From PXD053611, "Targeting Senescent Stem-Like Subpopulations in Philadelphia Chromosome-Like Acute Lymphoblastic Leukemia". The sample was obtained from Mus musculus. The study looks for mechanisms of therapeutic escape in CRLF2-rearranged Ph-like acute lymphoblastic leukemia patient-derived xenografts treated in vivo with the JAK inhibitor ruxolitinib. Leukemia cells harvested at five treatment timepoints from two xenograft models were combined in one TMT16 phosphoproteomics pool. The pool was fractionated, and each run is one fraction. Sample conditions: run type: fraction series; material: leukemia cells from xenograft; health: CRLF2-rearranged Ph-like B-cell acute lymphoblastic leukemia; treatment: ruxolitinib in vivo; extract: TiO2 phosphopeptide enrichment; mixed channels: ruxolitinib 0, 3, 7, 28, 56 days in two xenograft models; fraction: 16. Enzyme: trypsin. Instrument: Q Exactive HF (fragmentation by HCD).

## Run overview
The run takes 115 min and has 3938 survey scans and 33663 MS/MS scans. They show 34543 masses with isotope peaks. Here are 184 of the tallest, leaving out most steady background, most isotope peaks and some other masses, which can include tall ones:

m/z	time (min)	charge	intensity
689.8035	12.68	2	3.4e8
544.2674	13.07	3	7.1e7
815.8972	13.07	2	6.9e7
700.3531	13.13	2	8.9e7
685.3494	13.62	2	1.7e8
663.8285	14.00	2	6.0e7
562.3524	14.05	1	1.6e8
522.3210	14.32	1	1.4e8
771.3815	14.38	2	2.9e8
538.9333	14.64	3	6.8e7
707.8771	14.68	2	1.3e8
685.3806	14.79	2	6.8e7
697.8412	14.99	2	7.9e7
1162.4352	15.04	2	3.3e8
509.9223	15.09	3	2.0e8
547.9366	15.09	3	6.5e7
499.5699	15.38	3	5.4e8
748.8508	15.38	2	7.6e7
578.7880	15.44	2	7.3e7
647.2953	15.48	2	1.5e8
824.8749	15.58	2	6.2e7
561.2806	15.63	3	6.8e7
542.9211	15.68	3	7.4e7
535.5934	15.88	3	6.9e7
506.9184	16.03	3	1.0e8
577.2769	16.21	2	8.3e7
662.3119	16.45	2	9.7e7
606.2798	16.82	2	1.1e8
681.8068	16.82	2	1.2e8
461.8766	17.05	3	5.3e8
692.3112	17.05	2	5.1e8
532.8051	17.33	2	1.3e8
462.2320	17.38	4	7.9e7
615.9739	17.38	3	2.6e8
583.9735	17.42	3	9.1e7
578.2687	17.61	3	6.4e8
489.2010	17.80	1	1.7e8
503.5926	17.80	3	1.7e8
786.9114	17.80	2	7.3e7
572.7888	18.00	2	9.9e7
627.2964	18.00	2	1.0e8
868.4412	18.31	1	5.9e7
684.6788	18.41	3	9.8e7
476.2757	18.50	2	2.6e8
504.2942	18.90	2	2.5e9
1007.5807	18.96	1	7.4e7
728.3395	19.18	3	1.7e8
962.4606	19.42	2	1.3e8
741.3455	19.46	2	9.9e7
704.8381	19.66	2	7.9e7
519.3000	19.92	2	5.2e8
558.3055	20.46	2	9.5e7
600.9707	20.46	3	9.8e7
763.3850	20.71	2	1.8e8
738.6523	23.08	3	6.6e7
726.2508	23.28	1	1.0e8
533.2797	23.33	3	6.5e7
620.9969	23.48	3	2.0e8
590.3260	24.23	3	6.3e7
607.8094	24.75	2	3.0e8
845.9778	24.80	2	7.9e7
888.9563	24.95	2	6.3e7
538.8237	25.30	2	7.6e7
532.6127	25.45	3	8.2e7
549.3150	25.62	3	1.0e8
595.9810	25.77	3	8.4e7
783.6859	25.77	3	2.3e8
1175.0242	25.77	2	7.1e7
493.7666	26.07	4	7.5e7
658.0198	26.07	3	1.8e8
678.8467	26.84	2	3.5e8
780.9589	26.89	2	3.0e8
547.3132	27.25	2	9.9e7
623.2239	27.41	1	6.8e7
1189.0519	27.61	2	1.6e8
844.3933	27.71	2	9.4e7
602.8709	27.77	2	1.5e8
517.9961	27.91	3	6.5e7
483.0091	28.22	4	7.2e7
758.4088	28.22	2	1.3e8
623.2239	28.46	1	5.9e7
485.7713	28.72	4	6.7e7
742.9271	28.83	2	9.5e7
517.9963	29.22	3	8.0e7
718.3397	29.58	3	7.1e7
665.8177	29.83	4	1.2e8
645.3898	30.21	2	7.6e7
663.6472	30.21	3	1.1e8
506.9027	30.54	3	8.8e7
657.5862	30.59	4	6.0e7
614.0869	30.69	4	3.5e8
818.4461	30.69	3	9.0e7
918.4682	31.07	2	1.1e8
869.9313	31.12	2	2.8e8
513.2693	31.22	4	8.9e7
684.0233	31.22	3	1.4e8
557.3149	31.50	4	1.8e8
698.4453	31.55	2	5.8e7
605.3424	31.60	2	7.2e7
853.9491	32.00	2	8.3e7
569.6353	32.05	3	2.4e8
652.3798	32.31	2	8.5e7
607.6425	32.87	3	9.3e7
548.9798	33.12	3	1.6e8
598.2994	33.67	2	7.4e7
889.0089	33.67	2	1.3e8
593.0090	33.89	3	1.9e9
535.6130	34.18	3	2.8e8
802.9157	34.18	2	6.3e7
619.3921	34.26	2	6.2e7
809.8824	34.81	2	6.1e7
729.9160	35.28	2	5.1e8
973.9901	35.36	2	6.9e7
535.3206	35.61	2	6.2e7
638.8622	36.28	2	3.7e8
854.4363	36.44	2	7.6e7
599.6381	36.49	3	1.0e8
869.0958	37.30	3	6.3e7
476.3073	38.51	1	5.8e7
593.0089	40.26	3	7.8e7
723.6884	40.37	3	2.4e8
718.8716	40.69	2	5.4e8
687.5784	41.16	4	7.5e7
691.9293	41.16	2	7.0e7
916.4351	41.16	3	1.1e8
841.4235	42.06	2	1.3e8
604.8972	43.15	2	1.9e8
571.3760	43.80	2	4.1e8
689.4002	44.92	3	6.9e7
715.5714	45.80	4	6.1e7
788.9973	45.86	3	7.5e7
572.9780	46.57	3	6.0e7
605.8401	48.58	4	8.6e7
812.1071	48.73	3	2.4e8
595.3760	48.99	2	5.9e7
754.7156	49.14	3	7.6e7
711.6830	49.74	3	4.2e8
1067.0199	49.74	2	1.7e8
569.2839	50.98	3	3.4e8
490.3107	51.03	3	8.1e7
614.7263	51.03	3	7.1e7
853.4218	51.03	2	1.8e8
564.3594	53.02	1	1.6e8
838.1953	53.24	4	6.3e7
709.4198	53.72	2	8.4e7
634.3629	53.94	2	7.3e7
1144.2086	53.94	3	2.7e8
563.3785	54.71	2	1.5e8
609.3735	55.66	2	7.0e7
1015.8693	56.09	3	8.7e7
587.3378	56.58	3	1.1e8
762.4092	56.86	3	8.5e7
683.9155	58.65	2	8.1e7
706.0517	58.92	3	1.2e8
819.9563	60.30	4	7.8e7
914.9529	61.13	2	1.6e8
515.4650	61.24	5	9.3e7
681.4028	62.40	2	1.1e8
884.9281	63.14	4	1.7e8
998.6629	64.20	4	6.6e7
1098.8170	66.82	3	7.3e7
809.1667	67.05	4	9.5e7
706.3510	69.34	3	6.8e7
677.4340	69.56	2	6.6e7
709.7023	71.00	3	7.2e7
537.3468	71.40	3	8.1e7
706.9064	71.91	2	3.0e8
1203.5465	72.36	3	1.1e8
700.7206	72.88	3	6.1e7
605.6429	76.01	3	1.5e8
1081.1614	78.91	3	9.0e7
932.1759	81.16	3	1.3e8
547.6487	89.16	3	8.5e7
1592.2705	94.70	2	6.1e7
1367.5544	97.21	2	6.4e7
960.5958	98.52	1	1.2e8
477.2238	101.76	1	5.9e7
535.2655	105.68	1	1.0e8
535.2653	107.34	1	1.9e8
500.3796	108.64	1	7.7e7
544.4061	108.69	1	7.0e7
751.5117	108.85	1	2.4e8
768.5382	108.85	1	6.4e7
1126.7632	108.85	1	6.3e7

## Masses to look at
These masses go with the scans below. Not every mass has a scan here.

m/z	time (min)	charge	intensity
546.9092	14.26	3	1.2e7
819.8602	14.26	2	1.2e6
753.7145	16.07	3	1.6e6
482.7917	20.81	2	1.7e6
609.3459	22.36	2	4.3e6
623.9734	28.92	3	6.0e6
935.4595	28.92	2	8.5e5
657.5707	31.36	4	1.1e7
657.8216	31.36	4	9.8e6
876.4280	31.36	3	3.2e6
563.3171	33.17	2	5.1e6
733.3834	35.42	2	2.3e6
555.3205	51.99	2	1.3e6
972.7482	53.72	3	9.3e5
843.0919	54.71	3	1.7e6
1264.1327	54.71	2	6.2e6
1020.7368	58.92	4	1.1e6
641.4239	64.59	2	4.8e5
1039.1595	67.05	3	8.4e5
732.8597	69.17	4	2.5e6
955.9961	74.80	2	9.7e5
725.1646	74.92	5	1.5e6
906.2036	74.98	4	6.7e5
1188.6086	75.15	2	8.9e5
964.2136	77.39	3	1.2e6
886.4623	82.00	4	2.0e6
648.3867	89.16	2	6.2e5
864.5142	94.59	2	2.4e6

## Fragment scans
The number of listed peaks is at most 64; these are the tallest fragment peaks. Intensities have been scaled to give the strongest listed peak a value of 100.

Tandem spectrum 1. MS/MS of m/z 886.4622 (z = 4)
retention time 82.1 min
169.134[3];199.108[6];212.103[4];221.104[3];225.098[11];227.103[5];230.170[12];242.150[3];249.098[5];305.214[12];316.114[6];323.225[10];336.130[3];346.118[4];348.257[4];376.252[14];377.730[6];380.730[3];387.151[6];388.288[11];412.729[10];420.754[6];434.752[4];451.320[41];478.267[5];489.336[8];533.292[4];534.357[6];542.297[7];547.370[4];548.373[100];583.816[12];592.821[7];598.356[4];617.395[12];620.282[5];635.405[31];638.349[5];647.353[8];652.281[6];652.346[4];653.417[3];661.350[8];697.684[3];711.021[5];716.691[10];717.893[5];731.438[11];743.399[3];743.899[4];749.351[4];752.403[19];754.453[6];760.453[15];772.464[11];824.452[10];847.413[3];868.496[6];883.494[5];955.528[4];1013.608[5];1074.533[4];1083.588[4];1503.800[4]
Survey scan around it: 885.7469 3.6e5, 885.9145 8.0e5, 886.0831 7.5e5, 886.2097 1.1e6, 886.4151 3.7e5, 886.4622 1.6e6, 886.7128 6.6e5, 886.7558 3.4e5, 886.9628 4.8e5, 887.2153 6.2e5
Identified fragments:
m/z 199.108: PT internal
m/z 225.098: HS internal
m/z 242.150: IQ internal
m/z 305.214: tag ion
m/z 346.118: C(+57.02)QG internal
m/z 348.257: a(1)
m/z 376.252: b(1)
m/z 377.730: y(4)-H2O++
m/z 434.752: b(5)++
m/z 451.320: y(1)
m/z 478.267: b(6)++
m/z 489.336: b(2)
m/z 533.292: b(7)-H2O++
m/z 542.297: b(7)++
m/z 548.373: y(2)
m/z 583.816: b(8)-H2O++
m/z 592.821: b(8)++
m/z 617.395: b(3)
m/z 635.405: y(3)
m/z 652.346: b(9)-H2O++
m/z 661.350: b(9)++
m/z 717.893: b(10)++
m/z 731.438: b(4)
m/z 749.351: b(17)+++
m/z 752.403: b(11)-H3PO4++
m/z 754.453: y(4)-H2O
m/z 772.464: y(4)
m/z 868.496: b(5)
m/z 883.494: y(5)-NH3
m/z 955.528: b(6)
m/z 1013.608: y(6)
m/z 1074.533: b(17)-H3PO4++
m/z 1083.588: b(7)
m/z 1503.800: b(11)-H3PO4
Peptide call: (+304.21)-AIQNHSQTHLS(+79.97)PTTC(+57.02)QGIAVLQHSPK(+304.21) with an M+1 precursor
Confidence: probable, 95%

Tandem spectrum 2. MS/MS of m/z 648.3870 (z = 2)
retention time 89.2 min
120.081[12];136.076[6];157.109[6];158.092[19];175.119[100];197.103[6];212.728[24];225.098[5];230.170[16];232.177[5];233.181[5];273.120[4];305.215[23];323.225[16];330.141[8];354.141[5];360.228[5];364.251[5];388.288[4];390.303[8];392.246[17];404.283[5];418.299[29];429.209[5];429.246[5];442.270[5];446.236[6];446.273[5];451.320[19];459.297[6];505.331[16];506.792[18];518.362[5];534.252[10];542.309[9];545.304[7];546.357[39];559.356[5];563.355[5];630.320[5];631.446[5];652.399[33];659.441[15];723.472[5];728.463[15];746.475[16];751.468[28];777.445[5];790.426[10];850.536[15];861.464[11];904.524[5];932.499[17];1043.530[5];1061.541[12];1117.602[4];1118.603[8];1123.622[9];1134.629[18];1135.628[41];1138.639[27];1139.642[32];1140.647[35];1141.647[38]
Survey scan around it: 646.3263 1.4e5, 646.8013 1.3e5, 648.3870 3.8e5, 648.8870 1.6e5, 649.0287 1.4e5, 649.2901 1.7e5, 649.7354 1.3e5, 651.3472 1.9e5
Identified fragments:
m/z 120.081: Imm-F
m/z 157.109: y(1)-H2O
m/z 158.092: y(1)-NH3
m/z 175.119: y(1)
m/z 273.120: y(2)-NH3
m/z 305.215: tag ion
m/z 330.141: y(3)-NH3
m/z 360.228: LFV internal
m/z 364.251: a(1)
m/z 392.246: b(1)
m/z 429.209: y(4)-NH3
m/z 446.236: y(4)
m/z 459.297: LFVV internal
m/z 505.331: b(2)
m/z 545.304: y(5)
m/z 652.399: b(3)
m/z 723.472: a(4)
m/z 751.468: b(4)
m/z 850.536: b(5)
m/z 904.524: y(8)
Peptide call: (+304.21)-SLFVVVGDR
Confidence: confident, 99%

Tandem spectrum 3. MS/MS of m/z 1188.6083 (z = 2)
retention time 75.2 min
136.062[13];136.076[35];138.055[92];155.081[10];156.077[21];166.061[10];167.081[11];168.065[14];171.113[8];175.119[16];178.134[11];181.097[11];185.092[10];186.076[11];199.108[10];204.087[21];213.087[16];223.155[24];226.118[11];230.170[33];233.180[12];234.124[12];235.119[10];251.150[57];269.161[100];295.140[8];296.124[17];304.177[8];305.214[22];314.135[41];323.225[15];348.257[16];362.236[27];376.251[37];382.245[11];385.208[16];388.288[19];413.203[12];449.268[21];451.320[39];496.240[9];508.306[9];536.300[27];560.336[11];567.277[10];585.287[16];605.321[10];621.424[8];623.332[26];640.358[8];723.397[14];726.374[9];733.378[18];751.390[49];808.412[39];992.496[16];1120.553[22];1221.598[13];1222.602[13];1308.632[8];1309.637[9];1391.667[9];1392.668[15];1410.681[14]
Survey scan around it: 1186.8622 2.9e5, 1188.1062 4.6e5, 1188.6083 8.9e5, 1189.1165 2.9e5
Identified fragments:
m/z 251.150: y(2)-H2O
m/z 269.161: y(2)
m/z 296.124: PTD-H2O internal
m/z 305.214: tag ion
m/z 314.135: PTD internal
m/z 362.236: b(1)
m/z 382.245: y(3)
m/z 413.203: PTDV internal
m/z 449.268: b(2)
m/z 508.306: a(3)
m/z 536.300: b(3)
m/z 585.287: PTDVTA internal
m/z 605.321: b(4)-H2O
m/z 623.332: b(4)
m/z 723.397: a(5)
m/z 733.378: b(5)-H2O
m/z 751.390: b(5)
m/z 808.412: b(6)
m/z 992.496: b(8)
m/z 1120.553: b(9)
m/z 1221.598: b(10)
m/z 1222.602: b(10) isotope
m/z 1308.632: b(11)
m/z 1309.637: b(11) isotope
m/z 1391.667: b(12)-H2O
m/z 1392.668: b(12)-NH3
Peptide call: (+304.21)-GSSSQGPSQTSTPTDVTAIHL with an M+1 precursor
Confidence: confident, 99%

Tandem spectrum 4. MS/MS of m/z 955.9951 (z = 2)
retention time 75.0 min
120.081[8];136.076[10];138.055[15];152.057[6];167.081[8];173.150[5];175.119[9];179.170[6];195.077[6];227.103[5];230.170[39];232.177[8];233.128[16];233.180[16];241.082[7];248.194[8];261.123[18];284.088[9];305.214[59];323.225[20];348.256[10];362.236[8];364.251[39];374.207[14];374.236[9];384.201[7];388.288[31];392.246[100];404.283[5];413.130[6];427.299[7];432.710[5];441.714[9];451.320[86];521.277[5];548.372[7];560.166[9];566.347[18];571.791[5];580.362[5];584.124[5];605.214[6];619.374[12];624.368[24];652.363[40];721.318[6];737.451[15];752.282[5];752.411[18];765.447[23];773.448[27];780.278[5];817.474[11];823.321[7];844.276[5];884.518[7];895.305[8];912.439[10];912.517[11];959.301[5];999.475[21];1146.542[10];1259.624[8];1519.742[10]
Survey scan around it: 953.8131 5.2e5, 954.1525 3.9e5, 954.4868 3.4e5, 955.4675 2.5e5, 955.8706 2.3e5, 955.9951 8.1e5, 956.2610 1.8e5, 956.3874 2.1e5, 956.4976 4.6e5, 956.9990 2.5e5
Identified fragments:
m/z 120.081: Imm-F
m/z 136.076: Imm-Y
m/z 233.128: PY-CO internal
m/z 261.123: PY internal
m/z 305.214: tag ion
m/z 364.251: a(1)
m/z 374.207: PYL internal
m/z 392.246: b(1)
m/z 451.320: y(1)
m/z 521.277: PYLF internal
m/z 566.347: y(2)
m/z 624.368: a(3)
m/z 652.363: b(3)
m/z 737.451: a(4)
m/z 752.411: y(4)
m/z 765.447: b(4)
m/z 884.518: a(5)
m/z 912.439: y(5)
m/z 912.517: b(5)
m/z 999.475: y(6)
m/z 1146.542: y(7)
m/z 1259.624: y(8)
m/z 1519.742: y(10)
Peptide call: (+304.21)-SPYLFSC(+57.02)GEDK(+304.21)
Confidence: confident, 99%

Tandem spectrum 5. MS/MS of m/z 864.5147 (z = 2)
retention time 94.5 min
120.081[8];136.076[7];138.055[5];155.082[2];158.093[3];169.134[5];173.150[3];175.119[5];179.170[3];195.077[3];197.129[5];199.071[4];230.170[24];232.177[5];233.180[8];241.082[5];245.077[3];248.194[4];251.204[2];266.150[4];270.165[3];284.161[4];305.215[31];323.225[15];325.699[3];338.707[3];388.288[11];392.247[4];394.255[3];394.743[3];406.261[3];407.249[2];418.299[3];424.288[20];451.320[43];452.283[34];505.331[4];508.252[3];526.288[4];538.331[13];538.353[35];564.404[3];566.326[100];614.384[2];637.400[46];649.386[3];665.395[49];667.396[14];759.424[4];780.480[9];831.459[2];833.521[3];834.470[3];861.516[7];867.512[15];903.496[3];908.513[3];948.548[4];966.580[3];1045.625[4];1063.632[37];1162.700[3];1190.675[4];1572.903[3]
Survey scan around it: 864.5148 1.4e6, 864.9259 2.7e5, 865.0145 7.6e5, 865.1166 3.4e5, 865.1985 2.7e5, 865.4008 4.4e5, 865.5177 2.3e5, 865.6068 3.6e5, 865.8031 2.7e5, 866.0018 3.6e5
Identified fragments:
m/z 120.081: Imm-F
m/z 169.134: VP-CO internal
m/z 197.129: VP internal
m/z 266.150: PVS-H2O internal
m/z 284.161: PVS internal
m/z 305.215: tag ion
m/z 424.288: a(1)
m/z 451.320: y(1)
m/z 452.283: b(1)
m/z 526.288: PVSLE internal
m/z 538.331: a(2)
m/z 538.353: y(2)
m/z 566.326: b(2)
m/z 637.400: a(3)
m/z 649.386: y(3)-H2O
m/z 665.395: b(3)
m/z 667.396: y(3)
m/z 780.480: y(4)
m/z 833.521: a(5)
m/z 861.516: b(5)
m/z 867.512: y(5)
m/z 948.548: b(6)
m/z 966.580: y(6)
m/z 1045.625: y(7)-H2O
m/z 1063.632: y(7)
m/z 1162.700: y(8)
m/z 1190.675: b(8)
Peptide call: (+304.21)-FNVPVSLESK(+304.21)
Confidence: confident, 99%

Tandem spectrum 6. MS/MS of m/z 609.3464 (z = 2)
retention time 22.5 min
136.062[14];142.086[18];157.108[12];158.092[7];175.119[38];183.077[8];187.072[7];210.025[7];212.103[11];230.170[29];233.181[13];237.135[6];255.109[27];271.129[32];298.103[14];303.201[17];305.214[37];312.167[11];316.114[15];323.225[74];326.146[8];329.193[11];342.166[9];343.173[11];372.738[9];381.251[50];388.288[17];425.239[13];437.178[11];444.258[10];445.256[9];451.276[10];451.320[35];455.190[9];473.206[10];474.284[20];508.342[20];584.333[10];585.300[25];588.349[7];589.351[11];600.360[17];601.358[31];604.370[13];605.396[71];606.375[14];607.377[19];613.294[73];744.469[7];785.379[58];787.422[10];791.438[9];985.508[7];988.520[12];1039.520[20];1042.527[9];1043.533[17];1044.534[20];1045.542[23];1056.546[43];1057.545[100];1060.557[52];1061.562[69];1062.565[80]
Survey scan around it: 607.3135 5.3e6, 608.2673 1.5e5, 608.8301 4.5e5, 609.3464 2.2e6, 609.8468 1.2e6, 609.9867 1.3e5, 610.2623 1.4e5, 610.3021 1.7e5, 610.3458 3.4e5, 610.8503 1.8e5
Identified fragments:
m/z 142.086: b(1)
m/z 271.129: b(2)
m/z 298.103: EAD-H2O internal
m/z 305.214: tag ion
m/z 316.114: EAD internal
m/z 342.166: b(3)
m/z 343.173: ADR internal
m/z 372.738: y(4)-NH3++
m/z 381.251: y(4)++
m/z 451.320: y(1)
m/z 474.284: y(6)++
m/z 508.342: y(2)
m/z 585.300: a(5)
m/z 605.396: y(3)
m/z 613.294: b(5)
m/z 744.469: y(4)-NH3
Peptide call: (+42.01)-VEADRPGK(+304.21)
Confidence: confident, 99%

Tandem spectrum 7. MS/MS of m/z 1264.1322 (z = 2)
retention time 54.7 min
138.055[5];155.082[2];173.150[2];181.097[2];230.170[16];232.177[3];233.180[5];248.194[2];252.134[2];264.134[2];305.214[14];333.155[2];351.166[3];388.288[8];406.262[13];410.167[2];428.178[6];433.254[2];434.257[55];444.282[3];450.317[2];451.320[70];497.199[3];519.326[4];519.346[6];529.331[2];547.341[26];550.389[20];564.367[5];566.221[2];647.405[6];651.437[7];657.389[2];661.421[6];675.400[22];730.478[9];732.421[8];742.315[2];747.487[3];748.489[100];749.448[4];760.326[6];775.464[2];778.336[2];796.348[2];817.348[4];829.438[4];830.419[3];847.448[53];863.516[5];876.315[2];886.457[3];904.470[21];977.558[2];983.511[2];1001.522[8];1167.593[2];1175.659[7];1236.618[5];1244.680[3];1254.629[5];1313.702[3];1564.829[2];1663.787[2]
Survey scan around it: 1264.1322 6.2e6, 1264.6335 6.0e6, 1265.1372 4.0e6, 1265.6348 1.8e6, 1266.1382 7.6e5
Identified fragments:
m/z 155.082: GP internal
m/z 252.134: GPP internal
m/z 305.214: tag ion
m/z 406.262: a(1)
m/z 428.178: PTND internal
m/z 434.257: b(1)
m/z 451.320: y(1)
m/z 519.346: a(2)
m/z 529.331: b(2)-H2O
m/z 547.341: b(2)
m/z 550.389: y(2)
m/z 647.405: a(3)
m/z 651.437: y(3)
m/z 657.389: b(3)-H2O
m/z 675.400: b(3)
m/z 730.478: y(4)-H2O
m/z 732.421: b(4)
m/z 748.489: y(4)
m/z 829.438: b(5)-H2O
m/z 830.419: b(5)-NH3
m/z 847.448: b(5)
m/z 863.516: y(5)
m/z 886.457: b(6)-H2O
m/z 904.470: b(6)
m/z 977.558: y(6)
m/z 983.511: b(7)-H2O
m/z 1001.522: b(7)
m/z 1167.593: b(9)-H2O
m/z 1175.659: y(8)
m/z 1244.680: y(9)-H3PO4
m/z 1254.629: b(10)-H3PO4
m/z 1663.787: y(13)-NH3
Peptide call: (+304.21)-ELQGDGPPSS(+79.97)PTNDPTVK(+304.21)
Confidence: probable, 85%
Runners-up: (+304.21)-ELQGDGPPS(+79.97)SPTNDPTVK(+304.21) (unlikely, 15%)
Same sequence; the site is what is uncertain.

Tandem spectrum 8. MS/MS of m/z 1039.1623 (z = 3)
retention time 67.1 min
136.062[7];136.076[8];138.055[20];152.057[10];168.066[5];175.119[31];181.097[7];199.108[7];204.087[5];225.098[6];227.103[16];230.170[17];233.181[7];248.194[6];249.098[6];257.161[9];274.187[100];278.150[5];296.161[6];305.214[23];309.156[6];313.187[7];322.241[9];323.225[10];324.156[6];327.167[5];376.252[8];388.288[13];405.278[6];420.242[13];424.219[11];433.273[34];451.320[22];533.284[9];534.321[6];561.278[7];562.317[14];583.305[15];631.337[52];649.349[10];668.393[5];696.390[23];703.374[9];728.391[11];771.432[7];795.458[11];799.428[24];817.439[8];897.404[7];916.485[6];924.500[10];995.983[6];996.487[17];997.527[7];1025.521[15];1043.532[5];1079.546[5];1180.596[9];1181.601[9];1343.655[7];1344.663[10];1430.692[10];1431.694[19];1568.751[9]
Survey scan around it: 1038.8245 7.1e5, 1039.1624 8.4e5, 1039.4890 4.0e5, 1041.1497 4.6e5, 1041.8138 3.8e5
Identified fragments:
m/z 136.076: Imm-Y
m/z 175.119: y(1)
m/z 199.108: PE-CO internal
m/z 225.098: HS internal
m/z 227.103: PE internal
m/z 257.161: y(2)-NH3
m/z 274.187: y(2)
m/z 305.214: tag ion
m/z 324.156: PEP internal
m/z 405.278: a(1)
m/z 433.273: b(1)
m/z 534.321: a(2)
m/z 562.317: b(2)
m/z 631.337: b(3)-H3PO4
m/z 703.374: y(6)
m/z 728.391: b(4)-H3PO4
m/z 799.428: b(5)-H3PO4
m/z 897.404: b(5)
m/z 916.485: y(8)
m/z 1025.521: b(7)-H3PO4
m/z 1079.546: y(9)
m/z 1180.596: y(10)
m/z 1181.601: y(10) isotope
m/z 1343.655: y(11)
m/z 1344.663: y(11) isotope
m/z 1430.692: y(12)
Peptide call: (+304.21)-QES(+79.97)PAPEPSIQHSYTYNVSNLDVR
Confidence: possible, 55%
Runners-up: (+304.21)-QESPAPEPS(+79.97)IQHSYTYNVSNLDVR (possible, 40%)
Same sequence; the site is what is uncertain.

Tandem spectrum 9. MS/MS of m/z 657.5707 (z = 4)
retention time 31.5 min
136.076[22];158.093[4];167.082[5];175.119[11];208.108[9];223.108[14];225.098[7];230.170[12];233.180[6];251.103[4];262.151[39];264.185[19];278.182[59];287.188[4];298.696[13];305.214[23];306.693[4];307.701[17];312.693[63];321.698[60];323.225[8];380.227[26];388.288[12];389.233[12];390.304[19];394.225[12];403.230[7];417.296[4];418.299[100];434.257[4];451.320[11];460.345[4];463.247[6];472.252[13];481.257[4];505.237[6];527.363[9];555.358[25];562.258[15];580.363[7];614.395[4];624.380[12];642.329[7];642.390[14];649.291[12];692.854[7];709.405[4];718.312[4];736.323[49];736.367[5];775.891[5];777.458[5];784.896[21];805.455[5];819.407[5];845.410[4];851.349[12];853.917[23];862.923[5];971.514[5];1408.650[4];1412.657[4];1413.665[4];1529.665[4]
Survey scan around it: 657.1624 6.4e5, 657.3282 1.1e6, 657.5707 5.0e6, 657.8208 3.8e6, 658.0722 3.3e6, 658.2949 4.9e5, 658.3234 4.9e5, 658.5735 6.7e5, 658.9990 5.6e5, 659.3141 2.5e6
Identified fragments:
m/z 136.076: Imm-Y
m/z 158.093: y(1)-NH3
m/z 175.119: y(1)
m/z 223.108: SY-CO internal
m/z 225.098: HS internal
m/z 251.103: SY internal
m/z 262.151: y(2)
m/z 278.182: b(2)++
m/z 305.214: tag ion
m/z 312.693: b(3)-H2O++
m/z 321.698: b(3)++
m/z 390.304: a(1)
m/z 394.225: b(4)-H2O++
m/z 403.230: b(4)++
m/z 418.299: b(1)
m/z 481.257: b(6)-H3PO4++
m/z 505.237: y(5)
m/z 527.363: a(2)
m/z 555.358: b(2)
m/z 562.258: y(6)
m/z 614.395: a(3)
m/z 624.380: b(3)-H2O
m/z 642.329: y(10)++
m/z 642.390: b(3)
m/z 649.291: y(7)
m/z 692.854: y(11)++
m/z 718.312: y(8)-H2O
m/z 736.323: y(8)
m/z 736.367: y(12)++
m/z 775.891: y(13)-H2O++
m/z 777.458: a(4)
m/z 784.896: y(13)++
m/z 805.455: b(4)
m/z 819.407: y(14)-H2O++
m/z 851.349: y(9)
m/z 862.923: y(15)-H3PO4++
Peptide call: (+304.21)-LHSYS(+79.97)SPSTK(+304.21)N(+0.98)SSGGGESR
Confidence: probable, 90%

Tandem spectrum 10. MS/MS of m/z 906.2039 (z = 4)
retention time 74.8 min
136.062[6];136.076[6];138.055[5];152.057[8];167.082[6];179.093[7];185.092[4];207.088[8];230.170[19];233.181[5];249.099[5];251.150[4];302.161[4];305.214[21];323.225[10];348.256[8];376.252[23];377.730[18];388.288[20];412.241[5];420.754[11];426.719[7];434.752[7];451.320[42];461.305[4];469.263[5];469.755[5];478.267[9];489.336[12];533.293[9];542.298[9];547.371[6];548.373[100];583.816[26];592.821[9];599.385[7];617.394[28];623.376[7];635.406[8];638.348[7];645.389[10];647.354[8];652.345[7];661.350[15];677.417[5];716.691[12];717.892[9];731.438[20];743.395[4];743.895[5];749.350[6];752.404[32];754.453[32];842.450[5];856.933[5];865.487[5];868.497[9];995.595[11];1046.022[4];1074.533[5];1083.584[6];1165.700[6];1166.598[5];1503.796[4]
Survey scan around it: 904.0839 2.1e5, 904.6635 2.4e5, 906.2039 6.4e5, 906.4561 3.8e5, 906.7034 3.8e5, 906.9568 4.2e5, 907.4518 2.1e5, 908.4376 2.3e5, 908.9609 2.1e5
Identified fragments:
m/z 251.150: HL internal
m/z 305.214: tag ion
m/z 348.256: a(1)
m/z 376.252: b(1)
m/z 377.730: y(4)-H3PO4++
m/z 426.719: y(4)++
m/z 434.752: b(5)++
m/z 451.320: y(1)
m/z 469.263: b(6)-H2O++
m/z 469.755: b(6)-NH3++
m/z 478.267: b(6)++
m/z 489.336: b(2)
m/z 533.293: b(7)-H2O++
m/z 542.298: b(7)++
m/z 548.373: y(2)
m/z 583.816: b(8)-H2O++
m/z 592.821: b(8)++
m/z 599.385: b(3)-H2O
m/z 617.394: b(3)
m/z 652.345: b(9)-H2O++
m/z 661.350: b(9)++
m/z 717.892: b(10)++
m/z 731.438: b(4)
m/z 749.350: b(17)+++
m/z 752.404: b(11)-H3PO4++
m/z 754.453: y(4)-H3PO4
m/z 868.497: b(5)
m/z 995.595: y(6)-H3PO4
m/z 1046.022: b(16)-H3PO4++
m/z 1074.533: b(17)-H3PO4++
m/z 1083.584: b(7)
m/z 1165.700: y(8)-H3PO4
m/z 1166.598: b(19)-H3PO4++
m/z 1503.796: b(11)-H3PO4
Peptide call: (+304.21)-AIQNHSQTHLS(+79.97)PTTC(+57.02)QGIAVLQHS(+79.97)PK(+304.21)
Confidence: probable, 95%

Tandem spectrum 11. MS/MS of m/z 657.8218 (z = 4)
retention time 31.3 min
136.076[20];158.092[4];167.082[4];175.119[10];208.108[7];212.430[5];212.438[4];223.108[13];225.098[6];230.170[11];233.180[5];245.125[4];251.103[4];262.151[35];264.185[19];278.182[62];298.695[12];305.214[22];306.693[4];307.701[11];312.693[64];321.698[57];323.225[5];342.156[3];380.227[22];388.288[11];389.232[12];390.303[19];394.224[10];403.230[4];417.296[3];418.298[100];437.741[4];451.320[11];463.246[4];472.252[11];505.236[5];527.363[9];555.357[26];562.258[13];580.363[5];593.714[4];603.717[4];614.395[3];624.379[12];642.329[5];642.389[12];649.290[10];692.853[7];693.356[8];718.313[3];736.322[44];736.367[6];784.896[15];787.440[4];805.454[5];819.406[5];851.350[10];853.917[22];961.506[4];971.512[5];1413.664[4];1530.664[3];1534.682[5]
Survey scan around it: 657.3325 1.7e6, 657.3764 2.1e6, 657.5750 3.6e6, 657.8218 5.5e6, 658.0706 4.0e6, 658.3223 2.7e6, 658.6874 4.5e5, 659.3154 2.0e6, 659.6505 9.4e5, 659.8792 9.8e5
Identified fragments:
m/z 136.076: Imm-Y
m/z 158.092: y(1)-NH3
m/z 175.119: y(1)
m/z 223.108: SY-CO internal
m/z 225.098: HS internal
m/z 245.125: y(2)-NH3
m/z 251.103: SY internal
m/z 262.151: y(2)
m/z 278.182: b(2)++
m/z 305.214: tag ion
m/z 312.693: b(3)-H2O++
m/z 321.698: b(3)++
m/z 390.303: a(1)
m/z 394.224: b(4)-H2O++
m/z 403.230: b(4)++
m/z 418.298: b(1)
m/z 437.741: b(5)-H2O++
m/z 505.236: y(5)
m/z 527.363: a(2)
m/z 555.357: b(2)
m/z 562.258: y(6)
m/z 614.395: a(3)
m/z 624.379: b(3)-H2O
m/z 642.329: y(10)++
m/z 642.389: b(3)
m/z 649.290: y(7)
m/z 692.853: y(11)++
m/z 693.356: y(11)++ isotope
m/z 718.313: y(8)-H2O
m/z 736.322: y(8)
m/z 736.367: y(12)++
m/z 784.896: y(13)++
m/z 787.440: b(4)-H2O
m/z 805.454: b(4)
m/z 819.406: y(14)-H3PO4++
m/z 851.350: y(9)
m/z 961.506: b(6)-H3PO4
Peptide call: (+304.21)-LHSYSS(+79.97)PSTK(+304.21)N(+0.98)SSGGGESR with an M+1 precursor
Confidence: probable, 90%

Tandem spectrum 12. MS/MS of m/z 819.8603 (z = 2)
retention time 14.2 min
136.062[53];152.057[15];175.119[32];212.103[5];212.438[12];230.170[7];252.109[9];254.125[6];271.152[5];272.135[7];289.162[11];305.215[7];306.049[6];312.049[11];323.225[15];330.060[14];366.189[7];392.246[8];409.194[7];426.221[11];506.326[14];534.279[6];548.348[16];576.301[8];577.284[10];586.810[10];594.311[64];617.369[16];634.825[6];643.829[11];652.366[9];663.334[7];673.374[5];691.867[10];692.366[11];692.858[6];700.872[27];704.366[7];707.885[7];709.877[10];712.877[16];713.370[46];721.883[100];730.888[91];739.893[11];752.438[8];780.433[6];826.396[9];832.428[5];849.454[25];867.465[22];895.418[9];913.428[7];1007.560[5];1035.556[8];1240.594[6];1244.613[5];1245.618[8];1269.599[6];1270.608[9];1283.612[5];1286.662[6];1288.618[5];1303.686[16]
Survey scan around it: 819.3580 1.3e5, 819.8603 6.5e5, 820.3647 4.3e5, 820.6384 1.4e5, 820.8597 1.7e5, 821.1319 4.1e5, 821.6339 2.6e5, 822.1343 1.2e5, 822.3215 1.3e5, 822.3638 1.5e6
Identified fragments:
m/z 175.119: y(1)
m/z 271.152: y(2)-H2O
m/z 272.135: y(2)-NH3
m/z 289.162: y(2)
m/z 305.215: tag ion
m/z 392.246: b(1)
m/z 409.194: y(3)-NH3
m/z 426.221: y(3)
m/z 548.348: b(2)
m/z 577.284: y(5)-NH3
m/z 594.311: y(5)
m/z 617.369: b(3)-H3PO4
m/z 663.334: y(6)-H3PO4
m/z 780.433: b(4)-H3PO4
m/z 826.396: y(7)-H3PO4
Peptide call: (+304.21)-SRS(+79.97)YS(+79.97)PAHNR
Confidence: probable, 90%
Runners-up: (+304.21)-S(+79.97)RSYS(+79.97)PAHNR (unlikely, 5%)
Same sequence; the site is what is uncertain.

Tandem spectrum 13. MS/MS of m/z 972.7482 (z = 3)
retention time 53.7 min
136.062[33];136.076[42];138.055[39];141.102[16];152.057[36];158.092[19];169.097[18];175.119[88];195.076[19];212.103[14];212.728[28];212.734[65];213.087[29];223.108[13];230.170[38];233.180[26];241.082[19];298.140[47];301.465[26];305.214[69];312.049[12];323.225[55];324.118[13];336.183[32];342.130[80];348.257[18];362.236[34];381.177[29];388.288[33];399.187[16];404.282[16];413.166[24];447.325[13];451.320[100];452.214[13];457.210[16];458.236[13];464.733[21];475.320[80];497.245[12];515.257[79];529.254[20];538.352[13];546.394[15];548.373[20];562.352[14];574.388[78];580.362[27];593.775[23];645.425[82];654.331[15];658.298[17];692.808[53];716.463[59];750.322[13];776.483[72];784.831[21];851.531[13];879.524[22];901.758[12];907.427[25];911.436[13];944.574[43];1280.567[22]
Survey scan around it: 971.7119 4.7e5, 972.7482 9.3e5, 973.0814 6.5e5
Identified fragments:
m/z 136.076: Imm-Y
m/z 158.092: y(1)-NH3
m/z 175.119: y(1)
m/z 212.103: GGP internal
m/z 305.214: tag ion
m/z 336.183: y(6)++
m/z 362.236: b(1)
m/z 447.325: a(2)
m/z 458.236: y(4)
m/z 464.733: y(8)++
m/z 475.320: b(2)
m/z 497.245: y(5)-H2O
m/z 515.257: y(5)
m/z 529.254: y(9)++
m/z 546.394: a(3)
m/z 574.388: b(3)
m/z 593.775: y(10)++
m/z 645.425: b(4)
m/z 654.331: y(6)-NH3
m/z 658.298: y(11)++
m/z 692.808: y(12)-H3PO4++
m/z 716.463: b(5)
m/z 750.322: y(13)-H3PO4++
m/z 851.531: a(6)
m/z 879.524: b(6)
m/z 911.436: y(8)-NH3
Peptide call: (+304.21)-GLVAAYS(+79.97)GESDS(+79.97)EEEQERGGPER
Confidence: likely, 75%
Runners-up: (+304.21)-GLVAAYSGES(+79.97)DS(+79.97)EEEQERGGPER (unlikely, 20%)
Same sequence; the site is what is uncertain.

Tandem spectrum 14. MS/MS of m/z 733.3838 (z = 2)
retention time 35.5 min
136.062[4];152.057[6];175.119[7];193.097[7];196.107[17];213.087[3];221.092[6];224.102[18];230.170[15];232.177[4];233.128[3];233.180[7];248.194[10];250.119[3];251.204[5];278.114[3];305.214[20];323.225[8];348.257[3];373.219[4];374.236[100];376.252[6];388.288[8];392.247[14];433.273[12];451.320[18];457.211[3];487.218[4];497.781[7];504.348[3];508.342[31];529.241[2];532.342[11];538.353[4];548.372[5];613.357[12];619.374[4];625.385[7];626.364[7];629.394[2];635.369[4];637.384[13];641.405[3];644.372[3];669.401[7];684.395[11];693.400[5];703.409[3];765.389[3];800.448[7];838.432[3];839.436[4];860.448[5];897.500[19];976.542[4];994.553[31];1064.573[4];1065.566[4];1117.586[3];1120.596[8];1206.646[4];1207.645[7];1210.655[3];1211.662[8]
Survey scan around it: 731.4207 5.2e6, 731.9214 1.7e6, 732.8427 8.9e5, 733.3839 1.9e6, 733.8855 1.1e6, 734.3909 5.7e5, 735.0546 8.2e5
Identified fragments:
m/z 305.214: tag ion
m/z 451.320: y(1)
m/z 487.218: PPYE internal
m/z 497.781: y(6)++
m/z 508.342: y(2)
m/z 619.374: y(3)-H2O
m/z 637.384: y(3)
m/z 684.395: p-H3PO4++
m/z 800.448: y(4)
m/z 860.448: b(5)-H3PO4
m/z 897.500: y(5)
m/z 976.542: y(6)-H2O
m/z 994.553: y(6)
Peptide call: (+304.21)-S(+79.97)PPYEGK(+304.21)
Confidence: confident, 98%

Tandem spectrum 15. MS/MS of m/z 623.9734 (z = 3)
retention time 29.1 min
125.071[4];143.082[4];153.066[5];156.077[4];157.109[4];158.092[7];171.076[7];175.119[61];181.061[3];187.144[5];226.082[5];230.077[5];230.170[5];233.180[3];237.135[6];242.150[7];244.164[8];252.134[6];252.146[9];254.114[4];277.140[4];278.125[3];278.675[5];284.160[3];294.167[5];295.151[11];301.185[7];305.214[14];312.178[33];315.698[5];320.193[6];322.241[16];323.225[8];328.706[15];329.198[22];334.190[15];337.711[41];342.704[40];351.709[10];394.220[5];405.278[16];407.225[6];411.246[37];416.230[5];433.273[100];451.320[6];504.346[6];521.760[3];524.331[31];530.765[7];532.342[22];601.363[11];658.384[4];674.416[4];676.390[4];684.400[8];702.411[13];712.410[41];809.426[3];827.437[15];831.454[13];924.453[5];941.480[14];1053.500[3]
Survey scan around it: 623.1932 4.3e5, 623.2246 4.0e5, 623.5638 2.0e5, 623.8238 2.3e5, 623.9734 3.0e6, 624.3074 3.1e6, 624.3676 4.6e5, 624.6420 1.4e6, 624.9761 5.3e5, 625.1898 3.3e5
Identified fragments:
m/z 157.109: y(1)-H2O
m/z 158.092: y(1)-NH3
m/z 175.119: y(1)
m/z 230.077: ND internal
m/z 237.135: VH internal
m/z 294.167: y(2)-H2O
m/z 295.151: y(2)-NH3
m/z 305.214: tag ion
m/z 312.178: y(2)
m/z 394.220: y(3)-NH3
m/z 405.278: a(1)
m/z 411.246: y(3)
m/z 433.273: b(1)
m/z 504.346: a(2)
m/z 524.331: y(4)
m/z 532.342: b(2)
m/z 601.363: b(3)-H3PO4
m/z 702.411: b(4)-H3PO4
m/z 712.410: y(6)
m/z 809.426: y(7)-H2O
m/z 827.437: y(7)
m/z 831.454: b(5)-H3PO4
m/z 924.453: y(8)-NH3
m/z 941.480: y(8)
m/z 1053.500: y(9)-NH3
Peptide call: (+304.21)-QVS(+79.97)TENDSTLVHR
Confidence: probable, 95%
Runners-up: (+304.21)-QVST(+79.97)ENDSTLVHR (unlikely, 5%)
Same sequence; the site is what is uncertain.

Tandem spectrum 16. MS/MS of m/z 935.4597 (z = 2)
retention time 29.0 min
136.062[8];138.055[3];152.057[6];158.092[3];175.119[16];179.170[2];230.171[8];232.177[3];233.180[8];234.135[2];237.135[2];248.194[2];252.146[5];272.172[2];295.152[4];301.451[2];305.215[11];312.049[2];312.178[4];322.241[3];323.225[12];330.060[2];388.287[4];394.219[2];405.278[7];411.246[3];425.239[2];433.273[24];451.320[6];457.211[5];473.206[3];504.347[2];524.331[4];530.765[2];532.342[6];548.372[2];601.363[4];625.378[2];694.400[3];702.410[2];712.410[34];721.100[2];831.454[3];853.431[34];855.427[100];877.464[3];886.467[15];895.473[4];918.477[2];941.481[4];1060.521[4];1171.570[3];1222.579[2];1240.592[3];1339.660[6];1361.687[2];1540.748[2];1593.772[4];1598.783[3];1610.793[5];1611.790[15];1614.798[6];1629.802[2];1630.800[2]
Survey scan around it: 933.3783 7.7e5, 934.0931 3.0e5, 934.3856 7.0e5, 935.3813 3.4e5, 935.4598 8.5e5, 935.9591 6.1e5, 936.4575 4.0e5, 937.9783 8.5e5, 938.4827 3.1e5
The same neutral mass as scan 15, in a different charge state and at about the same time. Recurring here: that scan's b(1), b(2), y(1), y(2), y(3), y(4), y(6) and y(8).
Identified fragments:
m/z 158.092: y(1)-NH3
m/z 175.119: y(1)
m/z 295.152: y(2)-NH3
m/z 305.215: tag ion
m/z 312.178: y(2)
m/z 394.219: y(3)-NH3
m/z 405.278: a(1)
m/z 411.246: y(3)
m/z 433.273: b(1)
m/z 504.347: a(2)
m/z 524.331: y(4)
m/z 532.342: b(2)
m/z 601.363: b(3)-H3PO4
m/z 625.378: y(5)
m/z 694.400: y(6)-H2O
m/z 702.410: b(4)-H3PO4
m/z 712.410: y(6)
m/z 831.454: b(5)-H3PO4
m/z 886.467: p-H3PO4++
m/z 941.481: y(8)
m/z 1060.521: b(7)-H3PO4
m/z 1171.570: y(10)
m/z 1240.592: y(11)-H3PO4
m/z 1339.660: y(12)-H3PO4
m/z 1361.687: b(10)-H3PO4
Peptide call: (+304.21)-QVS(+79.97)TENDSTLVHR
Confidence: confident, 98%

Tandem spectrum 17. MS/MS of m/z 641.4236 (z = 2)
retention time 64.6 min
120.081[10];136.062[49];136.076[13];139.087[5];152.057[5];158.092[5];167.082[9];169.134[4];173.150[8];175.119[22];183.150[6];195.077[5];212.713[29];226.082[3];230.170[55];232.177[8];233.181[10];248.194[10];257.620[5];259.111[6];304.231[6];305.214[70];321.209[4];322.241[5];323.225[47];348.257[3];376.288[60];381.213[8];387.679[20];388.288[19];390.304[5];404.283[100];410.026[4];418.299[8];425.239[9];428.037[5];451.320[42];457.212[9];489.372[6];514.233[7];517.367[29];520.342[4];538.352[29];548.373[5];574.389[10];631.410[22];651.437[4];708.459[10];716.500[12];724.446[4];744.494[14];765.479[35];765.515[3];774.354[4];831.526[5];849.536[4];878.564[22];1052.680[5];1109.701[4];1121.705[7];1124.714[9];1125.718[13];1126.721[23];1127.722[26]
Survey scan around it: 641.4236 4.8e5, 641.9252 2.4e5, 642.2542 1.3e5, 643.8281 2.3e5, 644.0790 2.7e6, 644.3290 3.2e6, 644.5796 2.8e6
Identified fragments:
m/z 305.214: tag ion
m/z 376.288: a(1)
m/z 404.283: b(1)
m/z 451.320: y(1)
m/z 489.372: a(2)
m/z 517.367: b(2)
m/z 520.342: y(2)-H2O
m/z 538.352: y(2)
m/z 574.389: b(3)
m/z 631.410: b(4)
m/z 651.437: y(3)
m/z 708.459: y(4)
m/z 716.500: a(5)
m/z 744.494: b(5)
m/z 765.479: y(5)
m/z 831.526: b(6)
m/z 878.564: y(6)
Peptide call: (+304.21)-VIGGISK(+304.21)
Confidence: confident, 99%

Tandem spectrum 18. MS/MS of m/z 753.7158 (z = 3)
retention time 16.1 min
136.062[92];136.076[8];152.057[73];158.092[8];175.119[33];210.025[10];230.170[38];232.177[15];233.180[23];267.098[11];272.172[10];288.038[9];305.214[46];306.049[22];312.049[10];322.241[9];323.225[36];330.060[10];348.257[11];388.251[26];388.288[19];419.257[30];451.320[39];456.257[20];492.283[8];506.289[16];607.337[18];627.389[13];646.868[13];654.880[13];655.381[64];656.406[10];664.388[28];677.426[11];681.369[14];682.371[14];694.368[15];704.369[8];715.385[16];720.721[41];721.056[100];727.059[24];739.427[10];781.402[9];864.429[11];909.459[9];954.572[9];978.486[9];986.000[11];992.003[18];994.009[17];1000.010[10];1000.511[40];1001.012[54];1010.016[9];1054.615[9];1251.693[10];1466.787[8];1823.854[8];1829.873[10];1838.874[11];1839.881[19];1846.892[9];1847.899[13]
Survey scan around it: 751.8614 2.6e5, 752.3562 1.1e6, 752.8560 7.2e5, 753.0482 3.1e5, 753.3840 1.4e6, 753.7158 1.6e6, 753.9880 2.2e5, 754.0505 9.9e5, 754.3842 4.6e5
Identified fragments:
m/z 305.214: tag ion
m/z 419.257: b(1)
m/z 451.320: y(1)
m/z 506.289: b(2)
m/z 607.337: b(3)
m/z 677.426: y(3)-NH3
m/z 694.368: b(4)
m/z 720.721: p-H3PO4+++
m/z 721.056: p-H3PO4+++ isotope
m/z 781.402: b(5)
m/z 909.459: b(6)
m/z 978.486: b(7)-H3PO4
m/z 1054.615: y(7)
m/z 1251.693: y(9)-H3PO4
m/z 1466.787: y(11)-H3PO4
m/z 1839.881: y(14)
Peptide call: (+304.21)-NSTSSQS(+79.97)QTSTASRK(+304.21) with an M+1 precursor
Confidence: probable, 85%
Runners-up: (+304.21)-NSTSSQSQTS(+79.97)TASRK(+304.21) with an M+1 precursor (unlikely, 5%)
Same sequence; the site is what is uncertain.

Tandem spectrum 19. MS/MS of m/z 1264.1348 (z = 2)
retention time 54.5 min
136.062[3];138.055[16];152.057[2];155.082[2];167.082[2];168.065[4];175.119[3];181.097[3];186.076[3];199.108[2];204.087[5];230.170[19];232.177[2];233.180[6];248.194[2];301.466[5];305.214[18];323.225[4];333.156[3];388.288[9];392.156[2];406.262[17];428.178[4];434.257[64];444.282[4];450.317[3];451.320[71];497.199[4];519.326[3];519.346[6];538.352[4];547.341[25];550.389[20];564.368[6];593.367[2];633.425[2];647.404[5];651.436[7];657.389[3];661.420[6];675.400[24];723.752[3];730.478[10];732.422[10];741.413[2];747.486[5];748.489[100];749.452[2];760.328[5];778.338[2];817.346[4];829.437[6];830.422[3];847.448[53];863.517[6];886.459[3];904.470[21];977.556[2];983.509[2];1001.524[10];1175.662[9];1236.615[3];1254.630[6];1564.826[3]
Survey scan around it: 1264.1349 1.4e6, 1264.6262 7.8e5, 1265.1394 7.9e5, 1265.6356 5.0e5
The same precursor as scan 7 and at about the same time. The peaks in common include that scan's b(7), y(1), y(2), y(3), y(4), y(5), y(6) and y(8).
Identified fragments:
m/z 155.082: GP internal
m/z 181.097: PT-H2O internal
m/z 199.108: PT internal
m/z 305.214: tag ion
m/z 406.262: a(1)
m/z 428.178: PTND internal
m/z 434.257: b(1)
m/z 451.320: y(1)
m/z 519.346: a(2)
m/z 547.341: b(2)
m/z 550.389: y(2)
m/z 633.425: y(3)-H2O
m/z 647.404: a(3)
m/z 651.436: y(3)
m/z 657.389: b(3)-H2O
m/z 675.400: b(3)
m/z 730.478: y(4)-H2O
m/z 732.422: b(4)
m/z 748.489: y(4)
m/z 829.437: b(5)-H2O
m/z 830.422: b(5)-NH3
m/z 847.448: b(5)
m/z 863.517: y(5)
m/z 886.459: b(6)-H2O
m/z 904.470: b(6)
m/z 977.556: y(6)
m/z 983.509: b(7)-H2O
m/z 1001.524: b(7)
m/z 1175.662: y(8)
m/z 1254.630: b(10)-H3PO4
Peptide call: (+304.21)-ELQGDGPPSS(+79.97)PTNDPTVK(+304.21)
Confidence: likely, 75%
Runners-up: (+304.21)-ELQGDGPPS(+79.97)SPTNDPTVK(+304.21) (unlikely, 20%)
Same sequence; the site is what is uncertain.

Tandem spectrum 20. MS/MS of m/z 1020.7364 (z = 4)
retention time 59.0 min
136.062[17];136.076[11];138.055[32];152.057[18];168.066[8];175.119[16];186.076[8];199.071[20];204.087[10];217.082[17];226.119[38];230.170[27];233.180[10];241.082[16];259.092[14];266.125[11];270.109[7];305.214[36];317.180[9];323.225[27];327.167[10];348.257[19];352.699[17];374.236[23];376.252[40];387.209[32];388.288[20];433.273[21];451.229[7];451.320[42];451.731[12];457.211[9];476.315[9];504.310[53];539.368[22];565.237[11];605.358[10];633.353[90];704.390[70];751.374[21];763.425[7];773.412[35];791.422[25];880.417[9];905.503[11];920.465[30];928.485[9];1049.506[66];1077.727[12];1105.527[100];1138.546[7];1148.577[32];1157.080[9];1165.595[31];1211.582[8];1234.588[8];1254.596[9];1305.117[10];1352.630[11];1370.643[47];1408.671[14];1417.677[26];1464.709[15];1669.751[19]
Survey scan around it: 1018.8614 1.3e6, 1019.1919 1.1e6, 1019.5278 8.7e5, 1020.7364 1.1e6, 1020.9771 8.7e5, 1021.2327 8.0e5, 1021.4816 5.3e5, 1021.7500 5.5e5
Identified fragments:
m/z 175.119: y(1)
m/z 199.071: SE-H2O internal
m/z 217.082: SE internal
m/z 226.119: y(3)++
m/z 241.082: EE-H2O internal
m/z 259.092: EE internal
m/z 266.125: HQ internal
m/z 305.214: tag ion
m/z 327.167: PQT internal
m/z 348.257: a(1)
m/z 376.252: b(1)
m/z 433.273: b(2)
m/z 451.229: y(3)
m/z 476.315: a(3)
m/z 504.310: b(3)
m/z 565.237: PSDHQ internal
m/z 605.358: a(4)
m/z 633.353: b(4)
m/z 704.390: b(5)
m/z 751.374: y(6)
m/z 763.425: a(6)
m/z 773.412: b(6)-H2O
m/z 791.422: b(6)
m/z 880.417: y(7)
m/z 920.465: b(7)
m/z 1049.506: b(8)
m/z 1105.527: y(9)
m/z 1148.577: b(9)
m/z 1157.080: b(21)-H3PO4++
m/z 1254.596: b(22)++
m/z 1305.117: y(24)-H3PO4++
m/z 1352.630: y(11)-H2O
m/z 1370.643: y(11)
m/z 1417.677: y(26)-H3PO4++
m/z 1669.751: y(14)
Peptide call: (+304.21)-AGAEASEEVPQTSLSSARPGT(+79.97)PSDHQPQEATQFER
Confidence: unlikely, 25%
Runners-up: (+304.21)-AGAEASEEVPQTS(+79.97)LSSARPGTPSDHQPQEATQFER (unlikely, 20%); (+304.21)-AGAEASEEVPQTSLS(+79.97)SARPGTPSDHQPQEATQFER (unlikely, 15%); (+304.21)-AGAEASEEVPQTSLSS(+79.97)ARPGTPSDHQPQEATQFER (unlikely, 15%); anything else (unlikely, 25%)
Same sequence; the site is what is uncertain.

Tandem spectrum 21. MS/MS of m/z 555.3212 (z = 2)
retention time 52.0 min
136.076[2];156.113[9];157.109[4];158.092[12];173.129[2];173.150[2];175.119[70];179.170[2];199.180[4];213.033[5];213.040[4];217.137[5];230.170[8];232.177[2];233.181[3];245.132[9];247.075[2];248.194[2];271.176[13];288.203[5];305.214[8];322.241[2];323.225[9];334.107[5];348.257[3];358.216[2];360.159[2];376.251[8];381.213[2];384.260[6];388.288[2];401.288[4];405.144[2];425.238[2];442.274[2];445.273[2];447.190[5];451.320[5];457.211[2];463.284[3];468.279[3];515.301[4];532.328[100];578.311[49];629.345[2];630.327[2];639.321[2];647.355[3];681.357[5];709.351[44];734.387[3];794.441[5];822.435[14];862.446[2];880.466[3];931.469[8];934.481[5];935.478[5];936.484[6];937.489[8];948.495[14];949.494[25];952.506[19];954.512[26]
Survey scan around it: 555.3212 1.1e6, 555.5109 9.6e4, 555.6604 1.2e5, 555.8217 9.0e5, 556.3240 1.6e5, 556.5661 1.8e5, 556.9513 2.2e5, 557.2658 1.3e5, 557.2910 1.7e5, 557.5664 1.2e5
Identified fragments:
m/z 157.109: y(1)-H2O
m/z 158.092: y(1)-NH3
m/z 175.119: y(1)
m/z 217.137: ML-CO internal
m/z 245.132: ML internal
m/z 247.075: DM internal
m/z 271.176: y(2)-NH3
m/z 288.203: y(2)
m/z 305.214: tag ion
m/z 334.107: SDM internal
m/z 348.257: a(1)
m/z 358.216: MLI internal
m/z 360.159: DML internal
m/z 376.251: b(1)
m/z 384.260: y(3)-NH3
m/z 401.288: y(3)
m/z 445.273: b(2)-H2O
m/z 447.190: SDML internal
m/z 463.284: b(2)
m/z 515.301: y(4)-NH3
m/z 532.328: y(4)
m/z 578.311: b(3)
m/z 629.345: y(5)-H2O
m/z 630.327: y(5)-NH3
m/z 647.355: y(5)
m/z 681.357: a(4)
m/z 709.351: b(4)
m/z 734.387: y(6)
m/z 794.441: a(5)
m/z 822.435: b(5)
Peptide call: (+304.21)-ASDMLIR
Confidence: confident, 99%

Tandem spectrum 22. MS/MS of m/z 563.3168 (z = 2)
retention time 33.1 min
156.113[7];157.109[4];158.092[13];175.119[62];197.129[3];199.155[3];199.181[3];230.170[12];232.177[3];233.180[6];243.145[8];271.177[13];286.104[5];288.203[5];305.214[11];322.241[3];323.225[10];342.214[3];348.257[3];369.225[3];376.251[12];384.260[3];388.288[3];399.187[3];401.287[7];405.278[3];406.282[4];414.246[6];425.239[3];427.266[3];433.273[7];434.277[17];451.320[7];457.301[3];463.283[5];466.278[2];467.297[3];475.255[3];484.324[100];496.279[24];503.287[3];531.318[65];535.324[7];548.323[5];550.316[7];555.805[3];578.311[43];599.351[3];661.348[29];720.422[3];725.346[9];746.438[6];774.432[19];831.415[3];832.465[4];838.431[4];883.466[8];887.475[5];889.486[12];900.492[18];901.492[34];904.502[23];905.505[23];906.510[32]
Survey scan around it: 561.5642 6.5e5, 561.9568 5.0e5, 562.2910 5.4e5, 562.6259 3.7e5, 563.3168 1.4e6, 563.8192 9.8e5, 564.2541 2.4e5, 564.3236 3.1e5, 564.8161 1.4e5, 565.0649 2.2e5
Relative to scan 21, this peptide measures about 15.99 Da heavier. Recurring here: that scan's b(1), b(2), b(3), y(1), y(2) and y(3). Shifted by that mass: that scan's b(4) to 725.346, b(5) to 838.431, y(4) to 548.323.
Identified fragments:
m/z 157.109: y(1)-H2O
m/z 158.092: y(1)-NH3
m/z 175.119: y(1)
m/z 271.177: y(2)-NH3
m/z 288.203: y(2)
m/z 305.214: tag ion
m/z 348.257: a(1)
m/z 376.251: b(1)
m/z 384.260: y(3)-NH3
m/z 401.287: y(3)
m/z 463.283: b(2)
m/z 484.324: y(4)-CH4SO
m/z 531.318: p-CH4SO++
m/z 548.323: y(4)
m/z 550.316: a(3)
m/z 578.311: b(3)
m/z 599.351: y(5)-CH4SO
m/z 661.348: b(4)-CH4SO
m/z 725.346: b(4)
m/z 774.432: b(5)-CH4SO
m/z 838.431: b(5)
Peptide call: (+304.21)-ASDM(+15.99)LIR
Confidence: confident, 99%

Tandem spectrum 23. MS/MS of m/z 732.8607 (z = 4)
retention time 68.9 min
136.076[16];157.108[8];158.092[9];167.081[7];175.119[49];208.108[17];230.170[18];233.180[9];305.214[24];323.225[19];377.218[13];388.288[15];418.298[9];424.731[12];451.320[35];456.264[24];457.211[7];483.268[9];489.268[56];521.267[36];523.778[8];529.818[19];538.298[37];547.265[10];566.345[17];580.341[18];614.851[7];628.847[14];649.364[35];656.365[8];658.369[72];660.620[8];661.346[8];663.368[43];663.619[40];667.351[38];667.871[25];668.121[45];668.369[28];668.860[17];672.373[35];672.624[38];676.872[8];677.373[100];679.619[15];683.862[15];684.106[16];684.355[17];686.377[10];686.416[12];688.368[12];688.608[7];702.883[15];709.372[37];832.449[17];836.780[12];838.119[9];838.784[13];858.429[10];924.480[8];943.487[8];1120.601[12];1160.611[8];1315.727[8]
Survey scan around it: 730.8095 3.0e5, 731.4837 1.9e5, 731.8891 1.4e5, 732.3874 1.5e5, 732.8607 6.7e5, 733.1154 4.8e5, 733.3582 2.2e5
Identified fragments:
m/z 157.108: y(1)-H2O
m/z 158.092: y(1)-NH3
m/z 175.119: y(1)
m/z 305.214: tag ion
m/z 418.298: b(1)
m/z 483.268: y(4)-CH4SO
m/z 489.268: y(9)-CH4SO++
m/z 521.267: y(9)++
m/z 529.818: b(7)++
m/z 547.265: y(4)
m/z 580.341: b(8)++
m/z 614.851: b(9)-H2O++
m/z 658.369: b(10)-H3PO4++
m/z 667.351: y(6)-CH4SO
m/z 686.416: b(3)-NH3
m/z 709.372: y(13)-H3PO4++
m/z 1315.727: b(10)-H3PO4
Peptide call: (+304.21)-LRELAGNTSS(+79.97)PPLS(+79.97)PGRPSPM(+15.99)QR
Confidence: likely, 65%
Runners-up: (+304.21)-LRELAGNTS(+79.97)SPPLS(+79.97)PGRPSPM(+15.99)QR (unlikely, 20%); anything else (unlikely, 15%)
Same sequence; the site is what is uncertain.

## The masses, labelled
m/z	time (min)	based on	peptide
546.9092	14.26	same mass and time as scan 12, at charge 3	(+304.21)-SRS(+79.97)YS(+79.97)PAHNR (site uncertain)
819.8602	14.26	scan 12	(+304.21)-SRS(+79.97)YS(+79.97)PAHNR (site uncertain)
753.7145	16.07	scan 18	(+304.21)-NSTSSQS(+79.97)QTSTASRK(+304.21) with an M+1 precursor (site uncertain)
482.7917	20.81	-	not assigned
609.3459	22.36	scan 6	(+42.01)-VEADRPGK(+304.21)
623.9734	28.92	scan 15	(+304.21)-QVS(+79.97)TENDSTLVHR (site uncertain)
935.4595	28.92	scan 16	(+304.21)-QVS(+79.97)TENDSTLVHR
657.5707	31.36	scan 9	(+304.21)-LHSYS(+79.97)SPSTK(+304.21)N(+0.98)SSGGGESR
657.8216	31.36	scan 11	(+304.21)-LHSYSS(+79.97)PSTK(+304.21)N(+0.98)SSGGGESR with an M+1 precursor
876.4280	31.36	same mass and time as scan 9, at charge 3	(+304.21)-LHSYS(+79.97)SPSTK(+304.21)N(+0.98)SSGGGESR
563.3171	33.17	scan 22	(+304.21)-ASDM(+15.99)LIR
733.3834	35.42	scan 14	(+304.21)-S(+79.97)PPYEGK(+304.21)
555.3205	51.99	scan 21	(+304.21)-ASDMLIR
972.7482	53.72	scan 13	(+304.21)-GLVAAYS(+79.97)GESDS(+79.97)EEEQERGGPER (site uncertain)
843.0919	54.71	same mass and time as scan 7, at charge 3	(+304.21)-ELQGDGPPSS(+79.97)PTNDPTVK(+304.21) (site uncertain)
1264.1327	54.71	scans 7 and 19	(+304.21)-ELQGDGPPSS(+79.97)PTNDPTVK(+304.21) (site uncertain)
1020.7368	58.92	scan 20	(+304.21)-AGAEASEEVPQTSLSSARPGT(+79.97)PSDHQPQEATQFER (only a guess)
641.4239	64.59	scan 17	(+304.21)-VIGGISK(+304.21)
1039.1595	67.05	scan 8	(+304.21)-QES(+79.97)PAPEPSIQHSYTYNVSNLDVR (site uncertain)
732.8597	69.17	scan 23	(+304.21)-LRELAGNTSS(+79.97)PPLS(+79.97)PGRPSPM(+15.99)QR (site uncertain)
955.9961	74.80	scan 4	(+304.21)-SPYLFSC(+57.02)GEDK(+304.21)
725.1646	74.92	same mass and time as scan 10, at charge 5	(+304.21)-AIQNHSQTHLS(+79.97)PTTC(+57.02)QGIAVLQHS(+79.97)PK(+304.21)
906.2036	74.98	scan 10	(+304.21)-AIQNHSQTHLS(+79.97)PTTC(+57.02)QGIAVLQHS(+79.97)PK(+304.21)
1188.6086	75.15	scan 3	(+304.21)-GSSSQGPSQTSTPTDVTAIHL with an M+1 precursor
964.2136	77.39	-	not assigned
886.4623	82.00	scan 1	(+304.21)-AIQNHSQTHLS(+79.97)PTTC(+57.02)QGIAVLQHSPK(+304.21) with an M+1 precursor
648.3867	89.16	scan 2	(+304.21)-SLFVVVGDR
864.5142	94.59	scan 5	(+304.21)-FNVPVSLESK(+304.21)